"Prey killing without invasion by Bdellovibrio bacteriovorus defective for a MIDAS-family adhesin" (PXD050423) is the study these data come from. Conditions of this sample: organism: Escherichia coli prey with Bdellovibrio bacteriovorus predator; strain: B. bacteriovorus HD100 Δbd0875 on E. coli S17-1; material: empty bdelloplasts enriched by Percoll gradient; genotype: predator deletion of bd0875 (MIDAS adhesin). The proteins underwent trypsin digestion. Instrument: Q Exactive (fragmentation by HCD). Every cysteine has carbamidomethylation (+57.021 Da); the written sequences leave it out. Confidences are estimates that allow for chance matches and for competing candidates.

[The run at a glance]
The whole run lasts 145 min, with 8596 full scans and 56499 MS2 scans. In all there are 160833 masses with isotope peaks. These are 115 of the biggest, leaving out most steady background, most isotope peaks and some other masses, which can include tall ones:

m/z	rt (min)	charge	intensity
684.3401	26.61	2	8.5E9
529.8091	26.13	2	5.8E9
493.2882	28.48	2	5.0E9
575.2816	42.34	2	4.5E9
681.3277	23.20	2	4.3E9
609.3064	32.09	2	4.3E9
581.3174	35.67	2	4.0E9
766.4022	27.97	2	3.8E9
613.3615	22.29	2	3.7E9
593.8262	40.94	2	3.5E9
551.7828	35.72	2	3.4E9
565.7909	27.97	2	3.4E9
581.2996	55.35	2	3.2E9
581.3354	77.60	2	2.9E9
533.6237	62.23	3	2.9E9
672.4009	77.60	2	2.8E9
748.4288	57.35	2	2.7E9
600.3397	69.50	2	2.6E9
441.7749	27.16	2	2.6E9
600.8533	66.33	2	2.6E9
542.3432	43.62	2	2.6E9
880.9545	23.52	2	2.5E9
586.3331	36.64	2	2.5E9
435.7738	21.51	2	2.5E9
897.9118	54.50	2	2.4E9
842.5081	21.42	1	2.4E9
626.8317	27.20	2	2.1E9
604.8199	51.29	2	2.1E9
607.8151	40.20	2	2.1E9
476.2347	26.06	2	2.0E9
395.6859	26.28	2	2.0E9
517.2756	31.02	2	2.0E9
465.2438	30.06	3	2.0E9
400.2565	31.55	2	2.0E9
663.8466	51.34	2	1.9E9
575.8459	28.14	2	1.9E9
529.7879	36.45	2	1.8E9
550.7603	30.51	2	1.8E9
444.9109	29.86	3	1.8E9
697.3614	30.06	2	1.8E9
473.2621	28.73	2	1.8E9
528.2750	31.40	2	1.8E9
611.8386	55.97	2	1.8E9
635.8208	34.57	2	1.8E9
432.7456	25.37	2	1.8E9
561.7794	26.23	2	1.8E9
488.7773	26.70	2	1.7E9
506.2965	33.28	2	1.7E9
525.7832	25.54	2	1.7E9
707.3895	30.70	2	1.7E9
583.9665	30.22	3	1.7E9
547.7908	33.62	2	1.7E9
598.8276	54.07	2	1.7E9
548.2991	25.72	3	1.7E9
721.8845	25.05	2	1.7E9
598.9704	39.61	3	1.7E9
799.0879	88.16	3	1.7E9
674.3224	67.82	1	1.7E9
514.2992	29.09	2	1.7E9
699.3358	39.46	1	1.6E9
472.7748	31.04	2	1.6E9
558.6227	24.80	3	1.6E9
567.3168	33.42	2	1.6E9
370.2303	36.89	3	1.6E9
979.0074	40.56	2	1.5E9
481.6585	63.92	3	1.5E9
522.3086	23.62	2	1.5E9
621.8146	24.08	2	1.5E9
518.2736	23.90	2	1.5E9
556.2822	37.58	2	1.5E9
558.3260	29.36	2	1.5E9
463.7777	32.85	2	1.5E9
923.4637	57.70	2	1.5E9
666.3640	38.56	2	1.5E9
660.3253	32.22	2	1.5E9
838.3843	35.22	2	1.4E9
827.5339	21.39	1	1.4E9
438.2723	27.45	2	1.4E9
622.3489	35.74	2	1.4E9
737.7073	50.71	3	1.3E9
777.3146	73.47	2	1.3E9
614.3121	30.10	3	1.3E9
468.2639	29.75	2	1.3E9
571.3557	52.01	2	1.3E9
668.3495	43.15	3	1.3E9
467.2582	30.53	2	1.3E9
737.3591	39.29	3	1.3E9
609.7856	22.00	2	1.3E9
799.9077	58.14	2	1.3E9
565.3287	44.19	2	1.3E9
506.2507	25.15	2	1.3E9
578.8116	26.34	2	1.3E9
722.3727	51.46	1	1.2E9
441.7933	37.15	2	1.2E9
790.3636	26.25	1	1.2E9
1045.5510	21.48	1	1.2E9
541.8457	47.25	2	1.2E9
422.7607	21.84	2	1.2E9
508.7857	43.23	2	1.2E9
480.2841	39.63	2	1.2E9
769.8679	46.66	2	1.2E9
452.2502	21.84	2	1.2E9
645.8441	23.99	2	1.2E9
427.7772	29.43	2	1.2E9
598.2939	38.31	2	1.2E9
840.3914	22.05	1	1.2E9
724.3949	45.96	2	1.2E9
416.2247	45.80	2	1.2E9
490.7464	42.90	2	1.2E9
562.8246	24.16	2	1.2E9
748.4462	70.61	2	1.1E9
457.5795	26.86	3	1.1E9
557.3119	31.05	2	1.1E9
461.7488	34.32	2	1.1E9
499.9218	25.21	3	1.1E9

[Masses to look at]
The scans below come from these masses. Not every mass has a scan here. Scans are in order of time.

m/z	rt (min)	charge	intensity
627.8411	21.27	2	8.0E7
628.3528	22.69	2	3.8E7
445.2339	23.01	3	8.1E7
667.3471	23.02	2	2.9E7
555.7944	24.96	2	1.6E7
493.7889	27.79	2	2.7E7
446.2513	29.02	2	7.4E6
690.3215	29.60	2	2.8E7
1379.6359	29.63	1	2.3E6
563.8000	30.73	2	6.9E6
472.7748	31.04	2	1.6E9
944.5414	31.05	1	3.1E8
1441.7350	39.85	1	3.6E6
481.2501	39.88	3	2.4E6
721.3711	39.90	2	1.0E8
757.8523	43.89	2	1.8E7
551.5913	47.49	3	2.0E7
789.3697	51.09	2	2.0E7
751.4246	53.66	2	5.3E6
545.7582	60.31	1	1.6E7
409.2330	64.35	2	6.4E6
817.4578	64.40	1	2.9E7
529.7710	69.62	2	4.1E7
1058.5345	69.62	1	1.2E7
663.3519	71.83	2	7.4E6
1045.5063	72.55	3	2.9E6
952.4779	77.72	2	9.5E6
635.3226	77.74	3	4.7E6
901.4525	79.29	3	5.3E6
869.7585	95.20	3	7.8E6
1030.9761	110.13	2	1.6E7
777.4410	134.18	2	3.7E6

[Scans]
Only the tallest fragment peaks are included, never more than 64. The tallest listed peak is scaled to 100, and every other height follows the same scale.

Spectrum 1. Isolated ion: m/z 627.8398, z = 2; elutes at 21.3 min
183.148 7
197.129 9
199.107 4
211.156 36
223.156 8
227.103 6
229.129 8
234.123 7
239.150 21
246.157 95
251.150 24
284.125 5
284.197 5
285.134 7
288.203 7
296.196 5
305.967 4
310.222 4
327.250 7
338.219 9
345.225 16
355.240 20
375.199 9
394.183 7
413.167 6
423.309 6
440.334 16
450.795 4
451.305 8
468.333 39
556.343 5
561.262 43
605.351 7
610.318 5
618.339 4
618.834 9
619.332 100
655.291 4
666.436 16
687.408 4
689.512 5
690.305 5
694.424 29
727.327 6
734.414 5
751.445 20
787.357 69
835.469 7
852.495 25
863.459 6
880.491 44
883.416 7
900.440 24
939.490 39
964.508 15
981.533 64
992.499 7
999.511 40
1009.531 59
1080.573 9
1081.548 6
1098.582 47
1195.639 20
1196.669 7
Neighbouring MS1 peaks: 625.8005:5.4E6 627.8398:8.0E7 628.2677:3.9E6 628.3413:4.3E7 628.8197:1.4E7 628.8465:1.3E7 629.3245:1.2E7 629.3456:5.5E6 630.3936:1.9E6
Peak identities: parent-NH3^2 = 619.332; y2 = 246.157; y7 = 787.357; a9 = 981.533; b9 = 1009.531; y10 = 1098.582; b8 = 880.491; y5 = 561.262; y9 = 999.511; b4 = 468.333; b6 = 694.424; a8 = 852.495; y8 = 900.440; b2-NH3 = 239.150; b7 = 751.445; a4 = 440.334; b10 = 1080.573; b3-NH3 = 338.219; parent-H2O^2 = 618.834; y3 = 375.199; b4-NH3 = 451.305; y2-NH3 = 229.129; b9-NH3 = 992.499; y7^2 = 394.183; a3 = 327.250; y8-NH3 = 883.416; internal PEGE = 413.167; b8-NH3 = 863.459; y10-NH3 = 1081.548; internal PE = 227.103; y6 = 690.305; b7-NH3 = 734.414; internal PEG = 284.125; internal PE-CO = 199.107
Assignment: RVVLPEGEEAR
P(correct): 90%

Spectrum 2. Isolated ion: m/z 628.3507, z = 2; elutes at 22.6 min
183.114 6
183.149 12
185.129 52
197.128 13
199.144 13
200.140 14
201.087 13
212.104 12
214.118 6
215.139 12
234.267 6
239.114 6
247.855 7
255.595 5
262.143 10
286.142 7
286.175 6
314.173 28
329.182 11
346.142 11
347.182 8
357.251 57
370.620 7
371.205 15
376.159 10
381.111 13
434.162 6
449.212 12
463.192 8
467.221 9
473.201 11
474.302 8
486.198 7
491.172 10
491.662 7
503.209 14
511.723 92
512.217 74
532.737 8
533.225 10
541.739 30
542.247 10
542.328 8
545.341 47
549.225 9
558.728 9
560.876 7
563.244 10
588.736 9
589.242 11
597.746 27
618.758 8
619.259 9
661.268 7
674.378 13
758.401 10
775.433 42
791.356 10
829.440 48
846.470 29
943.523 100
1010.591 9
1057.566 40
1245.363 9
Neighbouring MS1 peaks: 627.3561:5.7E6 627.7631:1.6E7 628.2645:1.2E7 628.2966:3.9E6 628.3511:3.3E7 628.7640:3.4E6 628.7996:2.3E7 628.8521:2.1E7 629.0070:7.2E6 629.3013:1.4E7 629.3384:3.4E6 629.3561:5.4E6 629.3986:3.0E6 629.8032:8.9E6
Peak identities: y9 = 943.523; y8-NH3 = 829.440; y5 = 545.341; y7 = 775.433; y10 = 1057.566; y8 = 846.470; y6 = 674.378; b2 = 199.144; y6-NH3^2 = 329.182; y7-NH3 = 758.401; y4 = 474.302
Assignment: VVNPATEAVISR
P(correct): 90%

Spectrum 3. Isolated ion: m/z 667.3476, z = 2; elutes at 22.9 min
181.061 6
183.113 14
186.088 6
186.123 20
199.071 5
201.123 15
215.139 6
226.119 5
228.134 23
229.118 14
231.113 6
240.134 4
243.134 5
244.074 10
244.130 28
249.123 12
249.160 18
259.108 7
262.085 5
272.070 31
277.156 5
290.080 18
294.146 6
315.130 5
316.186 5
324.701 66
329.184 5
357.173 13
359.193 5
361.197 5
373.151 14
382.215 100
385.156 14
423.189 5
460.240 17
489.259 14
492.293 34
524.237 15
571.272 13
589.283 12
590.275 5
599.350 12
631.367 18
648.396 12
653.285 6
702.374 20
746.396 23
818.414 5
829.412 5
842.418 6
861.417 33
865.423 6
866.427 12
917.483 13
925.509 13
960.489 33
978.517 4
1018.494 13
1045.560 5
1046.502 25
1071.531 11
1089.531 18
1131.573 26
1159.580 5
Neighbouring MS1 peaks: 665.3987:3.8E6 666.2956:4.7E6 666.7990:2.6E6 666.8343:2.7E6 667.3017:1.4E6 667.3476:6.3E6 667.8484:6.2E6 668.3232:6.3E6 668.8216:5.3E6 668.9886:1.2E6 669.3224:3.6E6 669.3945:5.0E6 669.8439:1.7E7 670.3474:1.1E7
Peak identities: y6^2 = 382.215; y4 = 492.293; y8-NH3 = 960.489; y7-NH3 = 861.417; a11 = 1131.573; b10 = 1046.502; y6-NH3 = 746.396; b3 = 228.134; y9-NH3 = 1089.531; y5-NH3 = 631.367; y8^2 = 489.259; a10 = 1018.494; b4 = 357.173; b6 = 571.272; y5 = 648.396; b11 = 1159.580; internal RGF = 361.197; a4 = 329.184
Assignment: AGVEVDDRGFIR
P(correct): 99%

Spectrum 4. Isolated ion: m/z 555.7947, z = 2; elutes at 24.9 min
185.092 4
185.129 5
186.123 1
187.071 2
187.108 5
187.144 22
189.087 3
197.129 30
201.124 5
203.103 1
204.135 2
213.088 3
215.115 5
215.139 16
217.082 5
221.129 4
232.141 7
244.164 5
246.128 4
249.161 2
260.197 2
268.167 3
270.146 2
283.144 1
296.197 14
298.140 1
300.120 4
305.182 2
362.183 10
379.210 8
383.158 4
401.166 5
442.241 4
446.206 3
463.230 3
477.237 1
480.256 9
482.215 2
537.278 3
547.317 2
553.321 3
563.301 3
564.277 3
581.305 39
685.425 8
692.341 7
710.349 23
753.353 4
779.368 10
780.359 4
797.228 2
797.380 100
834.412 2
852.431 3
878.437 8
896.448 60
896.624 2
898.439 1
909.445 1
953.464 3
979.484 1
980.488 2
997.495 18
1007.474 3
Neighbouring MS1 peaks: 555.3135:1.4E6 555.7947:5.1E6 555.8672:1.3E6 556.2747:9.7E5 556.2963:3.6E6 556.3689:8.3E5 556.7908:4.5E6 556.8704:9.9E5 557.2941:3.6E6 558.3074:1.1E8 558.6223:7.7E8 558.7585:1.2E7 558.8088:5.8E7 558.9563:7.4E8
Peak identities: y7 = 797.380; y8 = 896.448; y5 = 581.305; b2-H2O = 197.129; y6 = 710.349; a2 = 187.144; y9 = 997.495; b2 = 215.139; b3-H2O = 296.197; y7-H2O = 779.368; y3-NH3 = 362.183; y4 = 480.256; y8-H2O = 878.437; y3 = 379.210; y2 = 232.141; y6-H2O = 692.341; y2-NH3 = 215.115; internal TV = 201.124; internal VS = 187.108; internal SE = 217.082; y7-NH3 = 780.359; internal TT-H2O = 185.092; y4-NH3 = 463.230; y5-NH3 = 564.277; internal SE-CO = 189.087; y5-H2O = 563.301; y9-H2O 13C = 980.488; y9-H2O = 979.484; internal TT = 203.103
Assignment: LTVSETTFGR
P(correct): 99%

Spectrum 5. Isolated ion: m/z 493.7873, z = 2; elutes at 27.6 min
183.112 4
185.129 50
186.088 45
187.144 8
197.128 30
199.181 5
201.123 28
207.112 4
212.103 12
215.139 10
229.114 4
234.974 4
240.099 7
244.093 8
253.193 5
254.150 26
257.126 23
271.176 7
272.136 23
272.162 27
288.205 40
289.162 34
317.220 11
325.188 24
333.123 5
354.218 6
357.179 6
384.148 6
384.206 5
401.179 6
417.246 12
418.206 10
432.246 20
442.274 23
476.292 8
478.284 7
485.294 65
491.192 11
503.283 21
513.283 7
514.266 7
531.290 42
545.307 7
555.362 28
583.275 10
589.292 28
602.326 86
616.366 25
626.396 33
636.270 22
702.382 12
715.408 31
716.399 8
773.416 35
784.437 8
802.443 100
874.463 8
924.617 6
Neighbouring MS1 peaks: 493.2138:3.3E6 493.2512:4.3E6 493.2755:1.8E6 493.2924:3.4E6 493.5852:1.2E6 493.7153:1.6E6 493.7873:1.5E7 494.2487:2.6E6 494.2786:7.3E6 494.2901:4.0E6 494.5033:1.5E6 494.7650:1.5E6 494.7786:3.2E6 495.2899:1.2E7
Peak identities: y7 = 802.443; y5 = 602.326; b2 = 185.129; y4 = 531.290; y2 = 289.162; y6 = 715.408; b3 = 272.162; b3-H2O = 254.150; y2-NH3 = 272.136; y3 = 418.206; y7-H2O = 784.437; y4-NH3 = 514.266; y4-H2O = 513.283; y3-NH3 = 401.179; internal IEN = 357.179
Assignment: ALSLAIENR
P(correct): 99%
Probably mixed in: LTALGDELR [z=2] - b2 = 215.139; y2 = 288.205; y3 = 417.246; y5 = 589.292; y6 = 702.382; y7 = 773.416; y8 = 874.463

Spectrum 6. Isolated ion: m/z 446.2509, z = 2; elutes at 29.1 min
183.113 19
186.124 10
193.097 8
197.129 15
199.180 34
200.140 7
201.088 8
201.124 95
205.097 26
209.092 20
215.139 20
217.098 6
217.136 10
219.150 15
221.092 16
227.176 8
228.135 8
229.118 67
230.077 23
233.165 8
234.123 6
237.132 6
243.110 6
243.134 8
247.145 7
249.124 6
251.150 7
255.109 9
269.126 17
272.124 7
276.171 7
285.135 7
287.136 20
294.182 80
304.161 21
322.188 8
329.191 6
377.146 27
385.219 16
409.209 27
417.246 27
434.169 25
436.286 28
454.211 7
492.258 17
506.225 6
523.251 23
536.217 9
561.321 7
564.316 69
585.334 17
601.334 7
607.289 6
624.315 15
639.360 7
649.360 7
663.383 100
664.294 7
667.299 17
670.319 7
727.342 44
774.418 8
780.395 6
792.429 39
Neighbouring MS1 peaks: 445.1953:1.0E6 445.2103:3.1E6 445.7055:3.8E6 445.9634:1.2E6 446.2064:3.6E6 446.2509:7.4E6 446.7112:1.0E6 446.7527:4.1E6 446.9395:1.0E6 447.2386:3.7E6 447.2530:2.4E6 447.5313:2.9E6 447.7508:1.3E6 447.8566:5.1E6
Peak identities: y5 = 663.383; a2 = 201.124; y4 = 564.316; b2 = 229.118; y6 = 792.429; y3 = 417.246; y2 = 304.161; y2-NH3 = 287.136; y6-H2O = 774.418
Assignment: VEVFLER
P(correct): 99%

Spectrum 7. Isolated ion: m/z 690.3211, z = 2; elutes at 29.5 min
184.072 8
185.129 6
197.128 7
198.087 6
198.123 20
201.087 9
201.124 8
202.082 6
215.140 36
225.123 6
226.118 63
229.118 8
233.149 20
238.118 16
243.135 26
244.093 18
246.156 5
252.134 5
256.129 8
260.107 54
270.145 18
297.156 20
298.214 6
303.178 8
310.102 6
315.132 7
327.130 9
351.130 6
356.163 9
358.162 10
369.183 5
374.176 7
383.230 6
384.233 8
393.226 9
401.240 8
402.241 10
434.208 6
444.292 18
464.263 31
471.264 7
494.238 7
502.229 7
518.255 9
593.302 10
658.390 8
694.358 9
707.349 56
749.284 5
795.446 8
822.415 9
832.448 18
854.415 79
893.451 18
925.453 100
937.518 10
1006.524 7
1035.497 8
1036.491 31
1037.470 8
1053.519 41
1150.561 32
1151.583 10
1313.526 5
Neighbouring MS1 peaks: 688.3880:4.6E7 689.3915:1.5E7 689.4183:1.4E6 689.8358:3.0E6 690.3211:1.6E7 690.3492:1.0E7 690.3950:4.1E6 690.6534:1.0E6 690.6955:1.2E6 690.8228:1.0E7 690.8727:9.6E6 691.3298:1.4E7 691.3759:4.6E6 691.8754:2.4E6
Peak identities: y8 = 925.453; y7 = 854.415; internal PQ = 226.118; y6 = 707.349; y9 = 1053.519; y10 = 1150.561; y9-NH3 = 1036.491; y4 = 464.263; internal PQ-CO = 198.123; internal PQA = 297.156; internal NE = 244.093; y5 = 593.302; y3 = 393.226; b3 = 327.130; y9-H2O^2 = 518.255; internal EA = 201.087; y9-H2O = 1035.497; internal NEA = 315.132; b3-NH3 = 310.102; a2 = 202.082; y2 = 246.156
Assignment: NDPQAFNEAFAR
P(correct): 99%

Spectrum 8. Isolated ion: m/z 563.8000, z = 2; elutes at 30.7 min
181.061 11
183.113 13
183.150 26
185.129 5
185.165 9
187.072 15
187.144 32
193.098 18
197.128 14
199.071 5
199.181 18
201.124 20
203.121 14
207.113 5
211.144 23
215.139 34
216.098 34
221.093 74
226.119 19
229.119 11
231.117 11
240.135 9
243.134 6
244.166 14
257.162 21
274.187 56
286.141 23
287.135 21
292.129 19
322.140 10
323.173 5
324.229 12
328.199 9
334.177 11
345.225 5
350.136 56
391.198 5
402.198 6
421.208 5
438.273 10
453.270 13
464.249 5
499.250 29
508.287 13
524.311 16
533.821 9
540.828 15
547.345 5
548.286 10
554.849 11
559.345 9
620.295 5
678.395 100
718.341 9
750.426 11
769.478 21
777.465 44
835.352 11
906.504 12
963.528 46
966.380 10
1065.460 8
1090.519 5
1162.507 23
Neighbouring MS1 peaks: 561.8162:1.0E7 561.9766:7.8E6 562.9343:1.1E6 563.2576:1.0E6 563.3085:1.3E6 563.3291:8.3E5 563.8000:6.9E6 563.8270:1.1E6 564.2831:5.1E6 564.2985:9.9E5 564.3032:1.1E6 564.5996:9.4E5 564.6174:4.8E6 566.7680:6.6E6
Peak identities: y6 = 678.395; b2 = 221.093; y2 = 274.187; b3 = 350.136; y9 = 963.528; y7 = 777.465; internal GEV = 286.141; y2-NH3 = 257.162; internal EV-CO = 201.124; internal GYA = 292.129; a2 = 193.098; internal GE = 187.072; y4 = 508.287; y8 = 906.504; internal EV = 229.119; internal IGY = 334.177; y5-NH3 = 548.286; a3 = 322.140; y3-NH3 = 328.199; y3 = 345.225; internal GYAV = 391.198
Assignment: YGEVIGYAVR
P(correct): 99%

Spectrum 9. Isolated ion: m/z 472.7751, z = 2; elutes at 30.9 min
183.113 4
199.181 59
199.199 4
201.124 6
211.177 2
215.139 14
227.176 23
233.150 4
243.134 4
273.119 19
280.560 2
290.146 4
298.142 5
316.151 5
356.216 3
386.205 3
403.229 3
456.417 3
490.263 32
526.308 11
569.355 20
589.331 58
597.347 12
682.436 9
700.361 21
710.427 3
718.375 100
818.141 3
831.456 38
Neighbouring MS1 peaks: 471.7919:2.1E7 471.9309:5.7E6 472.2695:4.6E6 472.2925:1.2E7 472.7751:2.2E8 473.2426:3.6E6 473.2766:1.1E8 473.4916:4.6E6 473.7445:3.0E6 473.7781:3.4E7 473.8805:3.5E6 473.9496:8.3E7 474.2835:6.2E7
Peak identities: y6 = 718.375; a2 = 199.181; y5 = 589.331; y7 = 831.456; y4 = 490.263; b2 = 227.176; y6-H2O = 700.361; y2-NH3 = 273.119; internal LE-CO = 215.139; internal SL = 201.124; internal EVS = 316.151; internal EVS-H2O = 298.142; y2 = 290.146; internal LE = 243.134; internal SL-H2O = 183.113; y3-NH3 = 386.205; y3 = 403.229; b3 = 356.216
Assignment: ILEVSLDR
P(correct): 99%

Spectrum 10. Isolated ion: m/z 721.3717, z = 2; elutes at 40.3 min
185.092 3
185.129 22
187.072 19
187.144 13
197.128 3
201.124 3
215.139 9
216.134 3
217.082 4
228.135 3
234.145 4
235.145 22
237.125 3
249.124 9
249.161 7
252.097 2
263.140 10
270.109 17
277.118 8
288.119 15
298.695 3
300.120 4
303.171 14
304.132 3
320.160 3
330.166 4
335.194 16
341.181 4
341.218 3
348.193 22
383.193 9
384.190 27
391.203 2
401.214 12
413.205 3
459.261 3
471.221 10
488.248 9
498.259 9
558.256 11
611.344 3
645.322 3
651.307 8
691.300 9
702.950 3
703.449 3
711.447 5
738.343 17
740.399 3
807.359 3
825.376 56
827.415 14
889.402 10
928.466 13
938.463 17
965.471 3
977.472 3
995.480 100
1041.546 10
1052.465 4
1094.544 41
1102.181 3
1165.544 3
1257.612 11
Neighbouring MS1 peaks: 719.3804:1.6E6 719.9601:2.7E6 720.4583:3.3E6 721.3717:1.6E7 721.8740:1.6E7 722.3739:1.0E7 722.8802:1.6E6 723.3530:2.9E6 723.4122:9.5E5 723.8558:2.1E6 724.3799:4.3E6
Peak identities: y9 = 995.480; y7 = 825.376; y10 = 1094.544; y3-NH3 = 384.190; internal YV-CO = 235.145; b2 = 185.129; b3 = 348.193; y8 = 938.463; y6 = 738.343; y3 = 401.214; y11 = 1257.612; y4-NH3 = 471.221; internal YV = 263.140; y4 = 488.248; y5 = 651.307; internal YVG = 320.160; internal SP = 185.092; y9-H2O = 977.472; internal IS = 201.124; y7-H2O = 807.359
Assignment: ALYVGISSYSPER
P(correct): 99%

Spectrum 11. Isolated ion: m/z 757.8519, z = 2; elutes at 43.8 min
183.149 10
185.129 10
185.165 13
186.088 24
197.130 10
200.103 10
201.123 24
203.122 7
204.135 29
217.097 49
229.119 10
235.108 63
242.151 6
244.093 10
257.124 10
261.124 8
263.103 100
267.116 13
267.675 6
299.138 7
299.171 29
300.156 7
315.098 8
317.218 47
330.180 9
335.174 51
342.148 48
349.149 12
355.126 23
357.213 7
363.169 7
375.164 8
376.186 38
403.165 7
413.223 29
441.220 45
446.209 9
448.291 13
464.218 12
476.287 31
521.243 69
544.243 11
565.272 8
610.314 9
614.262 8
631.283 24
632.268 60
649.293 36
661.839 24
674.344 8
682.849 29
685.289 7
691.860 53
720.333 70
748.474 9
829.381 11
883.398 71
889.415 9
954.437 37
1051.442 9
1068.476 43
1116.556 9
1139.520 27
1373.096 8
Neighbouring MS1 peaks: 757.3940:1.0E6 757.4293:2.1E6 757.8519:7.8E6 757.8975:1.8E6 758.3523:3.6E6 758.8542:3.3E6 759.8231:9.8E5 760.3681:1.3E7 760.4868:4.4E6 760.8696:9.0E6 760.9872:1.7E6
Peak identities: b2 = 263.103; y8 = 883.398; y7 = 720.333; y5 = 521.243; a2 = 235.108; y6-NH3 = 632.268; y3 = 335.174; y10 = 1068.476; b3 = 376.186; y9 = 954.437; y6 = 649.293; internal LAN = 299.171; y11 = 1139.520; internal AN = 186.088; internal DL-CO = 201.123; y6-H2O = 631.283; internal NAY = 349.149; y4 = 464.218; b5-NH3 = 544.243; internal LA = 185.129; internal ANA = 257.124; internal GEG = 244.093; internal DL = 229.119; internal AQ = 200.103; y4-H2O = 446.209; y10-NH3 = 1051.442; y2-NH3 = 261.124; internal DLA = 300.156; internal YAQ = 363.169
Assignment: FDLANAYAQGEGMK
P(correct): 99%

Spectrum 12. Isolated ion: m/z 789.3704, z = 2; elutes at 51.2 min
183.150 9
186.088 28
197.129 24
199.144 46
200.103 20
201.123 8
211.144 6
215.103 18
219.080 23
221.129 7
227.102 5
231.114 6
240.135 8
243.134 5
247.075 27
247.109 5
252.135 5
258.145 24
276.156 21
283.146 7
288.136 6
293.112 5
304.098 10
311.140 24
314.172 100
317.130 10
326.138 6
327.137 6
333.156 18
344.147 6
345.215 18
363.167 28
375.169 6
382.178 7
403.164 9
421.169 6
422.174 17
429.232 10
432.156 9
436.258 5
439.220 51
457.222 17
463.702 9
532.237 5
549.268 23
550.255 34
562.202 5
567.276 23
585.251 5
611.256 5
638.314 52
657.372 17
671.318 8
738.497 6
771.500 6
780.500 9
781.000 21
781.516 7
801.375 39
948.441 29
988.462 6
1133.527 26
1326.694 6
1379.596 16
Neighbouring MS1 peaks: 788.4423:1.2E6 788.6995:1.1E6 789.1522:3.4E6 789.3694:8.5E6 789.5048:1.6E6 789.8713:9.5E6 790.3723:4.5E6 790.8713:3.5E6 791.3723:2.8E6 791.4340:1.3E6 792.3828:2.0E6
Peak identities: b3 = 314.172; y5 = 638.314; y3 = 439.220; b2 = 199.144; y6 = 801.375; y4-NH3 = 550.255; y7 = 948.441; internal GQ = 186.088; internal YAQ = 363.167; internal DM = 247.075; y9 = 1133.527; internal FY = 311.140; y2-H2O = 258.145; internal DM-CO = 219.080; y4-H2O = 549.268; y4 = 567.276; y2 = 276.156; internal AQ = 200.103; internal VD = 215.103; internal GQF = 333.156; y11 = 1379.596; internal MGQ = 317.130; internal DMG = 304.098; internal DMGQ = 432.156; internal VDMG = 403.164; internal FY-CO = 283.146; internal FYA = 382.178; internal QYE = 421.169; internal YE = 293.112
Assignment: VVDMGQFYAQYEK
P(correct): 99%

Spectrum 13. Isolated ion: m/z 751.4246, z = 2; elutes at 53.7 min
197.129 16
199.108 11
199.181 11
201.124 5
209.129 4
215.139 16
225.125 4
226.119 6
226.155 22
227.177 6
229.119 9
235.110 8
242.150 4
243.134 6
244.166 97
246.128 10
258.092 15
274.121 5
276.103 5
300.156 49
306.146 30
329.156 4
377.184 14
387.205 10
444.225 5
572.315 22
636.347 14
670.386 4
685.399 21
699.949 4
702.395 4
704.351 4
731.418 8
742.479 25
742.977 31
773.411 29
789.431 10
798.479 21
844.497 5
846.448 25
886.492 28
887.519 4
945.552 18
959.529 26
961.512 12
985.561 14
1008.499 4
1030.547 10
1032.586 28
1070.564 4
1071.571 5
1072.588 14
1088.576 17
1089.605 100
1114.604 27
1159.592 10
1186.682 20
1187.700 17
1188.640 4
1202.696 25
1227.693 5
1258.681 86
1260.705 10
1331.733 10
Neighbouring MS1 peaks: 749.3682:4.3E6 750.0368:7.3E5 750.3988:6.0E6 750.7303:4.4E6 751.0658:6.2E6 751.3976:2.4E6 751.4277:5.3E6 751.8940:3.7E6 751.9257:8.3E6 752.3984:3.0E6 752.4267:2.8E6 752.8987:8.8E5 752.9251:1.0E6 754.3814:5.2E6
Peak identities: y10 = 1089.605; y2 = 244.166; b12 = 1258.681; b3 = 300.156; y9 = 1032.586; y11 = 1202.696; y2-H2O = 226.155; y5 = 572.315; y7 = 798.479; y6 = 685.399; y8 = 945.552; internal EI-CO = 215.139; y10-NH3 = 1072.588; internal LL-CO = 199.181; y12 = 1331.733; internal VE = 229.119; internal SF = 235.110; internal LL = 227.177; internal EI = 243.134; internal VE-CO = 201.124; internal GRD = 329.156; internal EI-H2O = 225.125
Assignment: AVEIGSFLLGRDPK
P(correct): 99%
Probably mixed in: GSMIEVLHSNFIR [z=2] - b3 = 276.103; y5 = 636.347; y6 = 773.411; y7 = 886.492; y8 = 985.561; y9 = 1114.604; y10 = 1227.693

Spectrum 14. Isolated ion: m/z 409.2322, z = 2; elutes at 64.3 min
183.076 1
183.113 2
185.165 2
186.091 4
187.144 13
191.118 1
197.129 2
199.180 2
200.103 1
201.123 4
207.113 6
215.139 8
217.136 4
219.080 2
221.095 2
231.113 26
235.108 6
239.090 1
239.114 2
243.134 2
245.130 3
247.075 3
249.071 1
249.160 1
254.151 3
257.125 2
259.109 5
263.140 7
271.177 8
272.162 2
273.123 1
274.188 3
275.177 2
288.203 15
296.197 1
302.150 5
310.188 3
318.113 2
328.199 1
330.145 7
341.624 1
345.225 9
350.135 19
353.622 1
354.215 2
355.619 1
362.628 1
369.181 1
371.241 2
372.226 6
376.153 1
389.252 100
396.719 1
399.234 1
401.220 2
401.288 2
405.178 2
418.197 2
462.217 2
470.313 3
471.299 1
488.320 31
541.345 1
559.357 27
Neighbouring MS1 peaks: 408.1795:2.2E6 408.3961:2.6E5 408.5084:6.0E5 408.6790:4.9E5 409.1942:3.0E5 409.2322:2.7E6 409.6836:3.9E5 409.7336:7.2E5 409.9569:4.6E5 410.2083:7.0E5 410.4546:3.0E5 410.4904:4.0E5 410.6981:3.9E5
Peak identities: y3 = 389.252; y4 = 488.320; y5 = 559.357; a2 = 231.113; y2 = 288.203; internal TL-CO = 187.144; y2-NH3 = 271.177; internal TL = 215.139; b3 = 330.145; y3-NH3 = 372.226; b2 = 259.109; a3 = 302.150; internal VT = 201.123; y4-H2O = 470.313; internal AVT-H2O = 254.151; internal TL-H2O = 197.129; internal AVT = 272.162; internal VT-H2O = 183.113; y3-H2O = 371.241; y5-H2O = 541.345; y4-NH3 = 471.299
Assignment: [-17.0265]-QFAVTLR
P(correct): 99%

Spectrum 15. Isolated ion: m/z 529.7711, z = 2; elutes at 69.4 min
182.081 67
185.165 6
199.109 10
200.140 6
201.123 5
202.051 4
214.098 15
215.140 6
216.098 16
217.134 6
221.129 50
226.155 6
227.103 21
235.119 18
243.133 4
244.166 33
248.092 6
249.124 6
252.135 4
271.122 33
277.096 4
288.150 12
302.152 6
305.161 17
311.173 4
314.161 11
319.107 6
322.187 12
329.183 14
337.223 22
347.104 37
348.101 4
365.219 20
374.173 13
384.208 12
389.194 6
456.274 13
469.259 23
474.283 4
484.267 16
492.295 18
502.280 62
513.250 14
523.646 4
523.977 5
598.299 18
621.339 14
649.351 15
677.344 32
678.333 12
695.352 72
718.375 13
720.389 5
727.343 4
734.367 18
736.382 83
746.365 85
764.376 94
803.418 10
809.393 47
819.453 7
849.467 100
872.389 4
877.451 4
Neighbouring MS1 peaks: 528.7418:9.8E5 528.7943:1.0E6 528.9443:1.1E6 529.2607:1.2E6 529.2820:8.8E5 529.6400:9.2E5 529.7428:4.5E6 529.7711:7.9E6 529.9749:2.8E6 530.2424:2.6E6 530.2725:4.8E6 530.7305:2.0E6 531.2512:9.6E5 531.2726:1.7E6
Peak identities: b6 = 764.376; b6-H2O = 746.365; a6 = 736.382; y1 = 182.081; b2-NH3 = 271.122; b5 = 677.344; a5 = 649.351; b4-NH3 = 513.250; b3-NH3 = 384.208; b2 = 288.150
Assignment: MRLEFSIY
P(correct): 95%

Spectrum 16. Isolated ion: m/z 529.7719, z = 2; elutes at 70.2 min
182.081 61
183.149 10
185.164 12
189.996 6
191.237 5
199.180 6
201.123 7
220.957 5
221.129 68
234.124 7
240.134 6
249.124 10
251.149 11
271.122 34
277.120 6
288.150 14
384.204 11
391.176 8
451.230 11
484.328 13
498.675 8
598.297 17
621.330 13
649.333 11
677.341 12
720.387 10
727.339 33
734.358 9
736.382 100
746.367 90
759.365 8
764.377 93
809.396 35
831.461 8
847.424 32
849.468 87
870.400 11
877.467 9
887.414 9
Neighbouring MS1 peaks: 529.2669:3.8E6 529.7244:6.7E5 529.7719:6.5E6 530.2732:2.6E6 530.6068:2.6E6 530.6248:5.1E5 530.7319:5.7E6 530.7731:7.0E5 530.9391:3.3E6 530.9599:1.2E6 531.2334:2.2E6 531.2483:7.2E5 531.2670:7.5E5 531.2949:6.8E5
Same precursor as scan 15. Recurring here: scan 15's b2, b5, b6 and y1.
Peak identities: a6 = 736.382; b6 = 764.377; b6-H2O = 746.367; a7 = 849.468; y1 = 182.081; b2-NH3 = 271.122; b2 = 288.150; b5 = 677.341; b3-NH3 = 384.204; b7 = 877.467
Assignment: MRLEFSIY
P(correct): 95%

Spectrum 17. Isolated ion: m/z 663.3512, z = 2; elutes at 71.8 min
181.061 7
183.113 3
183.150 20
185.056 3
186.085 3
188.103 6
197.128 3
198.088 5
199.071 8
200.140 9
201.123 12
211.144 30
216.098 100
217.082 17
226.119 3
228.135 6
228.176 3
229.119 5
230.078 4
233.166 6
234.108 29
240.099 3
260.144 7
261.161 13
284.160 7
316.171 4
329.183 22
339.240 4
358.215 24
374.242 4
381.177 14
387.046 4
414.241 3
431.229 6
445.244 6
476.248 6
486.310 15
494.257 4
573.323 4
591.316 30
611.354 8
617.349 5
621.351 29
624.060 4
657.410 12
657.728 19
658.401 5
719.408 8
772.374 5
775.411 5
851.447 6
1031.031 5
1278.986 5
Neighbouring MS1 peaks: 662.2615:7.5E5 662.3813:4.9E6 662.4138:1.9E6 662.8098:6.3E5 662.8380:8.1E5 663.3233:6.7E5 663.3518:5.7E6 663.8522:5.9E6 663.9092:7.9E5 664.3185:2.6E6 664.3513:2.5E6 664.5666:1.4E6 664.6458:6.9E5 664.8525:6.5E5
Peak identities: b2 = 216.098; internal PI = 211.144; y5 = 591.316; y2 = 234.108; internal PIF = 358.215; b3 = 329.183; internal PI-CO = 183.150; y2-NH3 = 217.082; internal KPIF = 486.310; y3 = 381.177; internal LF = 261.161; internal NL-CO = 200.140; y6 = 719.408; b2-NH3 = 199.071; internal MK = 260.144; internal NL = 228.135; internal LF-CO = 233.166; b4 = 476.248; a2 = 188.103; internal PIFS = 445.244; b2-H2O = 198.088; internal KPI = 339.240; y4 = 494.257
Assignment: TNLFMKPIFSQ
P(correct): 99%

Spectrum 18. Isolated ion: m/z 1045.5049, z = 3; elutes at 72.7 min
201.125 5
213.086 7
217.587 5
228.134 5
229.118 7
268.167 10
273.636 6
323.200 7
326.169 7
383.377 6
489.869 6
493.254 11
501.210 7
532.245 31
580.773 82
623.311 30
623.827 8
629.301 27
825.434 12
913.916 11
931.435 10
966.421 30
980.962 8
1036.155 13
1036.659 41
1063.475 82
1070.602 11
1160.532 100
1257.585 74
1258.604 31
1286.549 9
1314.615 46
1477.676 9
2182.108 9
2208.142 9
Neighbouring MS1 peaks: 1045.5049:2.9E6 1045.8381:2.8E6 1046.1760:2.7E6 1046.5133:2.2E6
Peak identities: y11 = 1160.532; y11^2 = 580.773; y10 = 1063.475; y12 = 1257.585; y13 = 1314.615; y10^2 = 532.245; y9 = 966.421; b11^2 = 623.311; y12^2 = 629.301; y4 = 493.254; y14 = 1477.676; internal THFD = 501.210; internal DL = 229.118; internal DL-CO = 201.125
Assignment: KAFDLGITHFDLANNYGPPPGSAEENFGR
P(correct): 90%

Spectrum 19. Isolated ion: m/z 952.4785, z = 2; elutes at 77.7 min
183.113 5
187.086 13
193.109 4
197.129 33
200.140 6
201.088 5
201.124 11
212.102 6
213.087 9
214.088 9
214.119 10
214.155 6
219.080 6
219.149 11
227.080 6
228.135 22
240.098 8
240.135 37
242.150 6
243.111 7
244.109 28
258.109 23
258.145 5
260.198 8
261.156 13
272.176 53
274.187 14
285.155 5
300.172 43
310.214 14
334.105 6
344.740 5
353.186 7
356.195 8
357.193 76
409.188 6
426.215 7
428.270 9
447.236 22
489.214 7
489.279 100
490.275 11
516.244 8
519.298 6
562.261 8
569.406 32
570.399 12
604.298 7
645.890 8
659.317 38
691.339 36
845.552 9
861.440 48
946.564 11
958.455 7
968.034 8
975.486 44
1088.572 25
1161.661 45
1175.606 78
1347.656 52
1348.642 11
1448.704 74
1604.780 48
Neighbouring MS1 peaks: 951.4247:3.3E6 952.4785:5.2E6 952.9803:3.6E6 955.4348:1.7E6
Peak identities: y4 = 489.279; y11 = 1175.606; b3 = 357.193; y14 = 1448.704; a2 = 272.176; y13 = 1347.656; y8 = 861.440; y16 = 1604.780; y9 = 975.486; b2 = 300.172; internal GVT-H2O = 240.135; y6 = 691.339; internal WG = 244.109; y10 = 1088.572; internal LN = 228.135; internal VT = 201.124; y5 = 604.298; y9-NH3 = 958.455; internal LN-CO = 200.140; internal LNG = 285.155; internal GVT = 258.145; internal VT-H2O = 183.113
Assignment: IWGVTGDSLNGLSDSLNR
P(correct): 99%

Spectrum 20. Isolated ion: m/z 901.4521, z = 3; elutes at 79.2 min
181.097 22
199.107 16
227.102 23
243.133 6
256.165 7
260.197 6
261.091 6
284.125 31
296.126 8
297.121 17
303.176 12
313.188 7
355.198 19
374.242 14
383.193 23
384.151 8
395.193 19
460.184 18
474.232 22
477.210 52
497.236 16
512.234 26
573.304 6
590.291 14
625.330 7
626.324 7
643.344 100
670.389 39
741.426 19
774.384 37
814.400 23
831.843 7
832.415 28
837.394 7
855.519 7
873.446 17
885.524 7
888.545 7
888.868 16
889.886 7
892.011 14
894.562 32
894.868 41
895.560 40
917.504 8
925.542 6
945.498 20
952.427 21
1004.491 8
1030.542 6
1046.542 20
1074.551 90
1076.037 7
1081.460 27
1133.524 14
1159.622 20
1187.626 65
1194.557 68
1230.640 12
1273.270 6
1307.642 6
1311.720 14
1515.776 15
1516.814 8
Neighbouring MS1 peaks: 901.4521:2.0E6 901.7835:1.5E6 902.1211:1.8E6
Peak identities: y6 = 643.344; b10 = 1074.551; b11 = 1187.626; y7 = 774.384; internal PEG = 284.125; b8 = 832.415; internal PEGVE = 512.234; internal PEGV = 383.193; b8-H2O = 814.400; b4 = 474.232; b9 = 945.498; a10 = 1046.542; y8 = 873.446; internal PGDNI = 497.236; y10 = 1133.524; y3 = 374.242; internal PGDN = 384.151; a9 = 917.504; y9 = 1004.491; y6-H2O = 625.330; y6-NH3 = 626.324; b5 = 573.304; y2 = 260.197
Assignment: RTTDVTGTIELPEGVEMVMPGDNIK
P(correct): 99%

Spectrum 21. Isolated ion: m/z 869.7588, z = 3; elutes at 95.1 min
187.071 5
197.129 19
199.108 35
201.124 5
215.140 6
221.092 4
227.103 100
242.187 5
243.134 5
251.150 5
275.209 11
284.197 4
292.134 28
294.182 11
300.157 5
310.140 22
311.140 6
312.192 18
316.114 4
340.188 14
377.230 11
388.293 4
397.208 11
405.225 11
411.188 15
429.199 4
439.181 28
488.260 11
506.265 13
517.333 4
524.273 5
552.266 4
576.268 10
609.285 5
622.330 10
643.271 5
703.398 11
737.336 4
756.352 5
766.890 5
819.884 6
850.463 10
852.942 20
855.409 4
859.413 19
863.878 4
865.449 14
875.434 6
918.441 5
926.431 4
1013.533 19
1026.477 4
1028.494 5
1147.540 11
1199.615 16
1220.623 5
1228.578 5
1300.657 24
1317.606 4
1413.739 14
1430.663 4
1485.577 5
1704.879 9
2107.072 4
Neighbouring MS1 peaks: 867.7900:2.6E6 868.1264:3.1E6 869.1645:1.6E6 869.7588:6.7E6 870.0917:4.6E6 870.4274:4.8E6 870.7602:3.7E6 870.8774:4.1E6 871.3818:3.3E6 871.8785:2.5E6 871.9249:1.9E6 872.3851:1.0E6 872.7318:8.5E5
Peak identities: b4 = 439.181; b3-H2O = 292.134; y10 = 1300.657; b3 = 310.140; y14^2 = 852.942; y8 = 1013.533; y9 = 1199.615; a4 = 411.188; internal PEI = 340.188; y11 = 1413.739; y6 = 703.398; y2 = 275.209; internal PEIG = 397.208; internal PGHL = 405.225; y7 = 850.463; y14 = 1704.879; a5 = 524.273; y12-H2O^2 = 766.890; b6 = 609.285; internal EIG = 300.157; y17^2 = 1028.494; y3 = 388.293; internal GEE = 316.114; internal GEEL = 429.199; y4 = 517.333; b5 = 552.266
Assignment: [-17.0265]-QTPEIGYMPGHLTWYFGEELKK
P(correct): 99%

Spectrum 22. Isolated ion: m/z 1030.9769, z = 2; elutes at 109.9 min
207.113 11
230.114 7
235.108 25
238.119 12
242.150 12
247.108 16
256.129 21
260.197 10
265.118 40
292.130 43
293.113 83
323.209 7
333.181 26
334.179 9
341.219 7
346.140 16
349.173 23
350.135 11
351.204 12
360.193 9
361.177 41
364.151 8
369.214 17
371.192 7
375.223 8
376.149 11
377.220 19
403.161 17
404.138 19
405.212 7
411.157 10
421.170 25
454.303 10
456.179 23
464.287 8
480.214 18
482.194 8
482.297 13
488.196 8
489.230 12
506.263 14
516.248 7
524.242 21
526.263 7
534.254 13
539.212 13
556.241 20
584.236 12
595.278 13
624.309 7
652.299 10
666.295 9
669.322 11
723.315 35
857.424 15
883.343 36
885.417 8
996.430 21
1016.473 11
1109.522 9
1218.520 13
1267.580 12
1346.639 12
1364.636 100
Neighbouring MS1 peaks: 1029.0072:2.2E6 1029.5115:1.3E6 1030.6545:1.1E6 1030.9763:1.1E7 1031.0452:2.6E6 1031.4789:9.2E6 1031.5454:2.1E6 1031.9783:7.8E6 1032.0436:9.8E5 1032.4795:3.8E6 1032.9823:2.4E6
Peak identities: y12 = 1364.636; b2 = 293.113; internal YAG = 292.130; a2 = 265.118; y7 = 883.343; y6 = 723.315; internal EYAG = 421.170; b3 = 456.179; y3 = 349.173; internal PGT = 256.129; y8 = 996.430; a5 = 556.241; internal CGW = 404.138; y4 = 480.214; internal IPGT = 369.214; internal EYA-H2O = 346.140; internal PGTLL = 482.297; y11 = 1267.580; y12-H2O = 1346.639; internal AGI = 242.150; internal PGT-H2O = 238.119; b5 = 584.236; y5 = 666.295; y9 = 1109.522; internal EYA = 364.151; internal YAGI = 405.212
Assignment: YEYAGIPGTLLCGWMSDK
P(correct): 50%
Also possible: YEYAGIPGTLICGWMSDK (50%)
Leucine and isoleucine cannot be told apart here.

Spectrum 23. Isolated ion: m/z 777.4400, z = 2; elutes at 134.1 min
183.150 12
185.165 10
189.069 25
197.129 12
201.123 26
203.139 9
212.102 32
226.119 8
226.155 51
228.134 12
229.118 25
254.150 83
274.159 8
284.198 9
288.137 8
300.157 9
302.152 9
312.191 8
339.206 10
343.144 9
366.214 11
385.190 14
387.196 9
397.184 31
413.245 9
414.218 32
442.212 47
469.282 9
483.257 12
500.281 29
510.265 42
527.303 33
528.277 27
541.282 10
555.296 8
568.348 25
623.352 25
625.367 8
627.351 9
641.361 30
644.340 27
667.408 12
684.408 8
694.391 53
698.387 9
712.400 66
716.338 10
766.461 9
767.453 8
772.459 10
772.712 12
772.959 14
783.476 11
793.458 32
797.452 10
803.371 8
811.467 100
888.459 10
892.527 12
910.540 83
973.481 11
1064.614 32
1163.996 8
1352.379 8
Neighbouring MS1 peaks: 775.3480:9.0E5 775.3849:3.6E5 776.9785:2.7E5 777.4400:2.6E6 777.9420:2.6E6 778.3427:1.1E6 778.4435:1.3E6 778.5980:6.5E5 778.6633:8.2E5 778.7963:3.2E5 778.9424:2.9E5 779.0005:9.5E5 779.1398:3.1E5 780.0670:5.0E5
Peak identities: b10 = 811.467; internal VPG = 254.150; b11 = 910.540; b9 = 712.400; b9-H2O = 694.391; internal PGVMG = 442.212; b7-H2O = 510.265; b10-H2O = 793.458; b13 = 1064.614; b6-H2O = 397.184; b8 = 641.361; a7 = 500.281; y7 = 644.340; b7 = 528.277; b8-H2O = 623.352; internal MG = 189.069; internal PGVM = 385.190; b11-H2O = 892.527; internal GGI = 228.134; internal VP = 197.129; a10 = 783.476; internal GIL = 284.198; internal MGI = 302.152; y2 = 203.139; internal PGVMGI = 555.296; a9 = 684.408; internal GVM = 288.137; b3-H2O = 226.119
Assignment: SGVGGGILAVVPGVMGIA
P(correct): 90%

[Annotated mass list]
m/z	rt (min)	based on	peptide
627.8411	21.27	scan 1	RVVLPEGEEAR
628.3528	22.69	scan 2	VVNPATEAVISR
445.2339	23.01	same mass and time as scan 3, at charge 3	AGVEVDDRGFIR
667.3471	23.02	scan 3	AGVEVDDRGFIR
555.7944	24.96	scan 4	LTVSETTFGR
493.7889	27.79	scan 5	ALSLAIENR
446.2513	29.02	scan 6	VEVFLER
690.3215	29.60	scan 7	NDPQAFNEAFAR
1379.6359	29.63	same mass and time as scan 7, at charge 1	NDPQAFNEAFAR
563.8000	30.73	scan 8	YGEVIGYAVR
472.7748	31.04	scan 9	ILEVSLDR
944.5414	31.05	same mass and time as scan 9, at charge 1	ILEVSLDR
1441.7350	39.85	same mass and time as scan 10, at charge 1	ALYVGISSYSPER
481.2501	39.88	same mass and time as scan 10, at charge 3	ALYVGISSYSPER
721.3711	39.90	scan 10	ALYVGISSYSPER
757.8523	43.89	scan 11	FDLANAYAQGEGMK
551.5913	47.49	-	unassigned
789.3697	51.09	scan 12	VVDMGQFYAQYEK
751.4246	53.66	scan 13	AVEIGSFLLGRDPK
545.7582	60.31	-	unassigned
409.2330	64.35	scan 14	[-17.0265]-QFAVTLR
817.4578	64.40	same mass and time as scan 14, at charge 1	[-17.0265]-QFAVTLR
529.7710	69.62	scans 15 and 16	MRLEFSIY
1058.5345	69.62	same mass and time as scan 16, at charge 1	MRLEFSIY
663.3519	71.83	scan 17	TNLFMKPIFSQ
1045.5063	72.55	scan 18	KAFDLGITHFDLANNYGPPPGSAEENFGR
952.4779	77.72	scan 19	IWGVTGDSLNGLSDSLNR
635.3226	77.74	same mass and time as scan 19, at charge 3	IWGVTGDSLNGLSDSLNR
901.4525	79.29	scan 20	RTTDVTGTIELPEGVEMVMPGDNIK
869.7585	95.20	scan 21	[-17.0265]-QTPEIGYMPGHLTWYFGEELKK
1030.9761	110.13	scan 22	YEYAGIPGTLLCGWMSDK (I or L uncertain)
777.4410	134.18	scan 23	SGVGGGILAVVPGVMGIA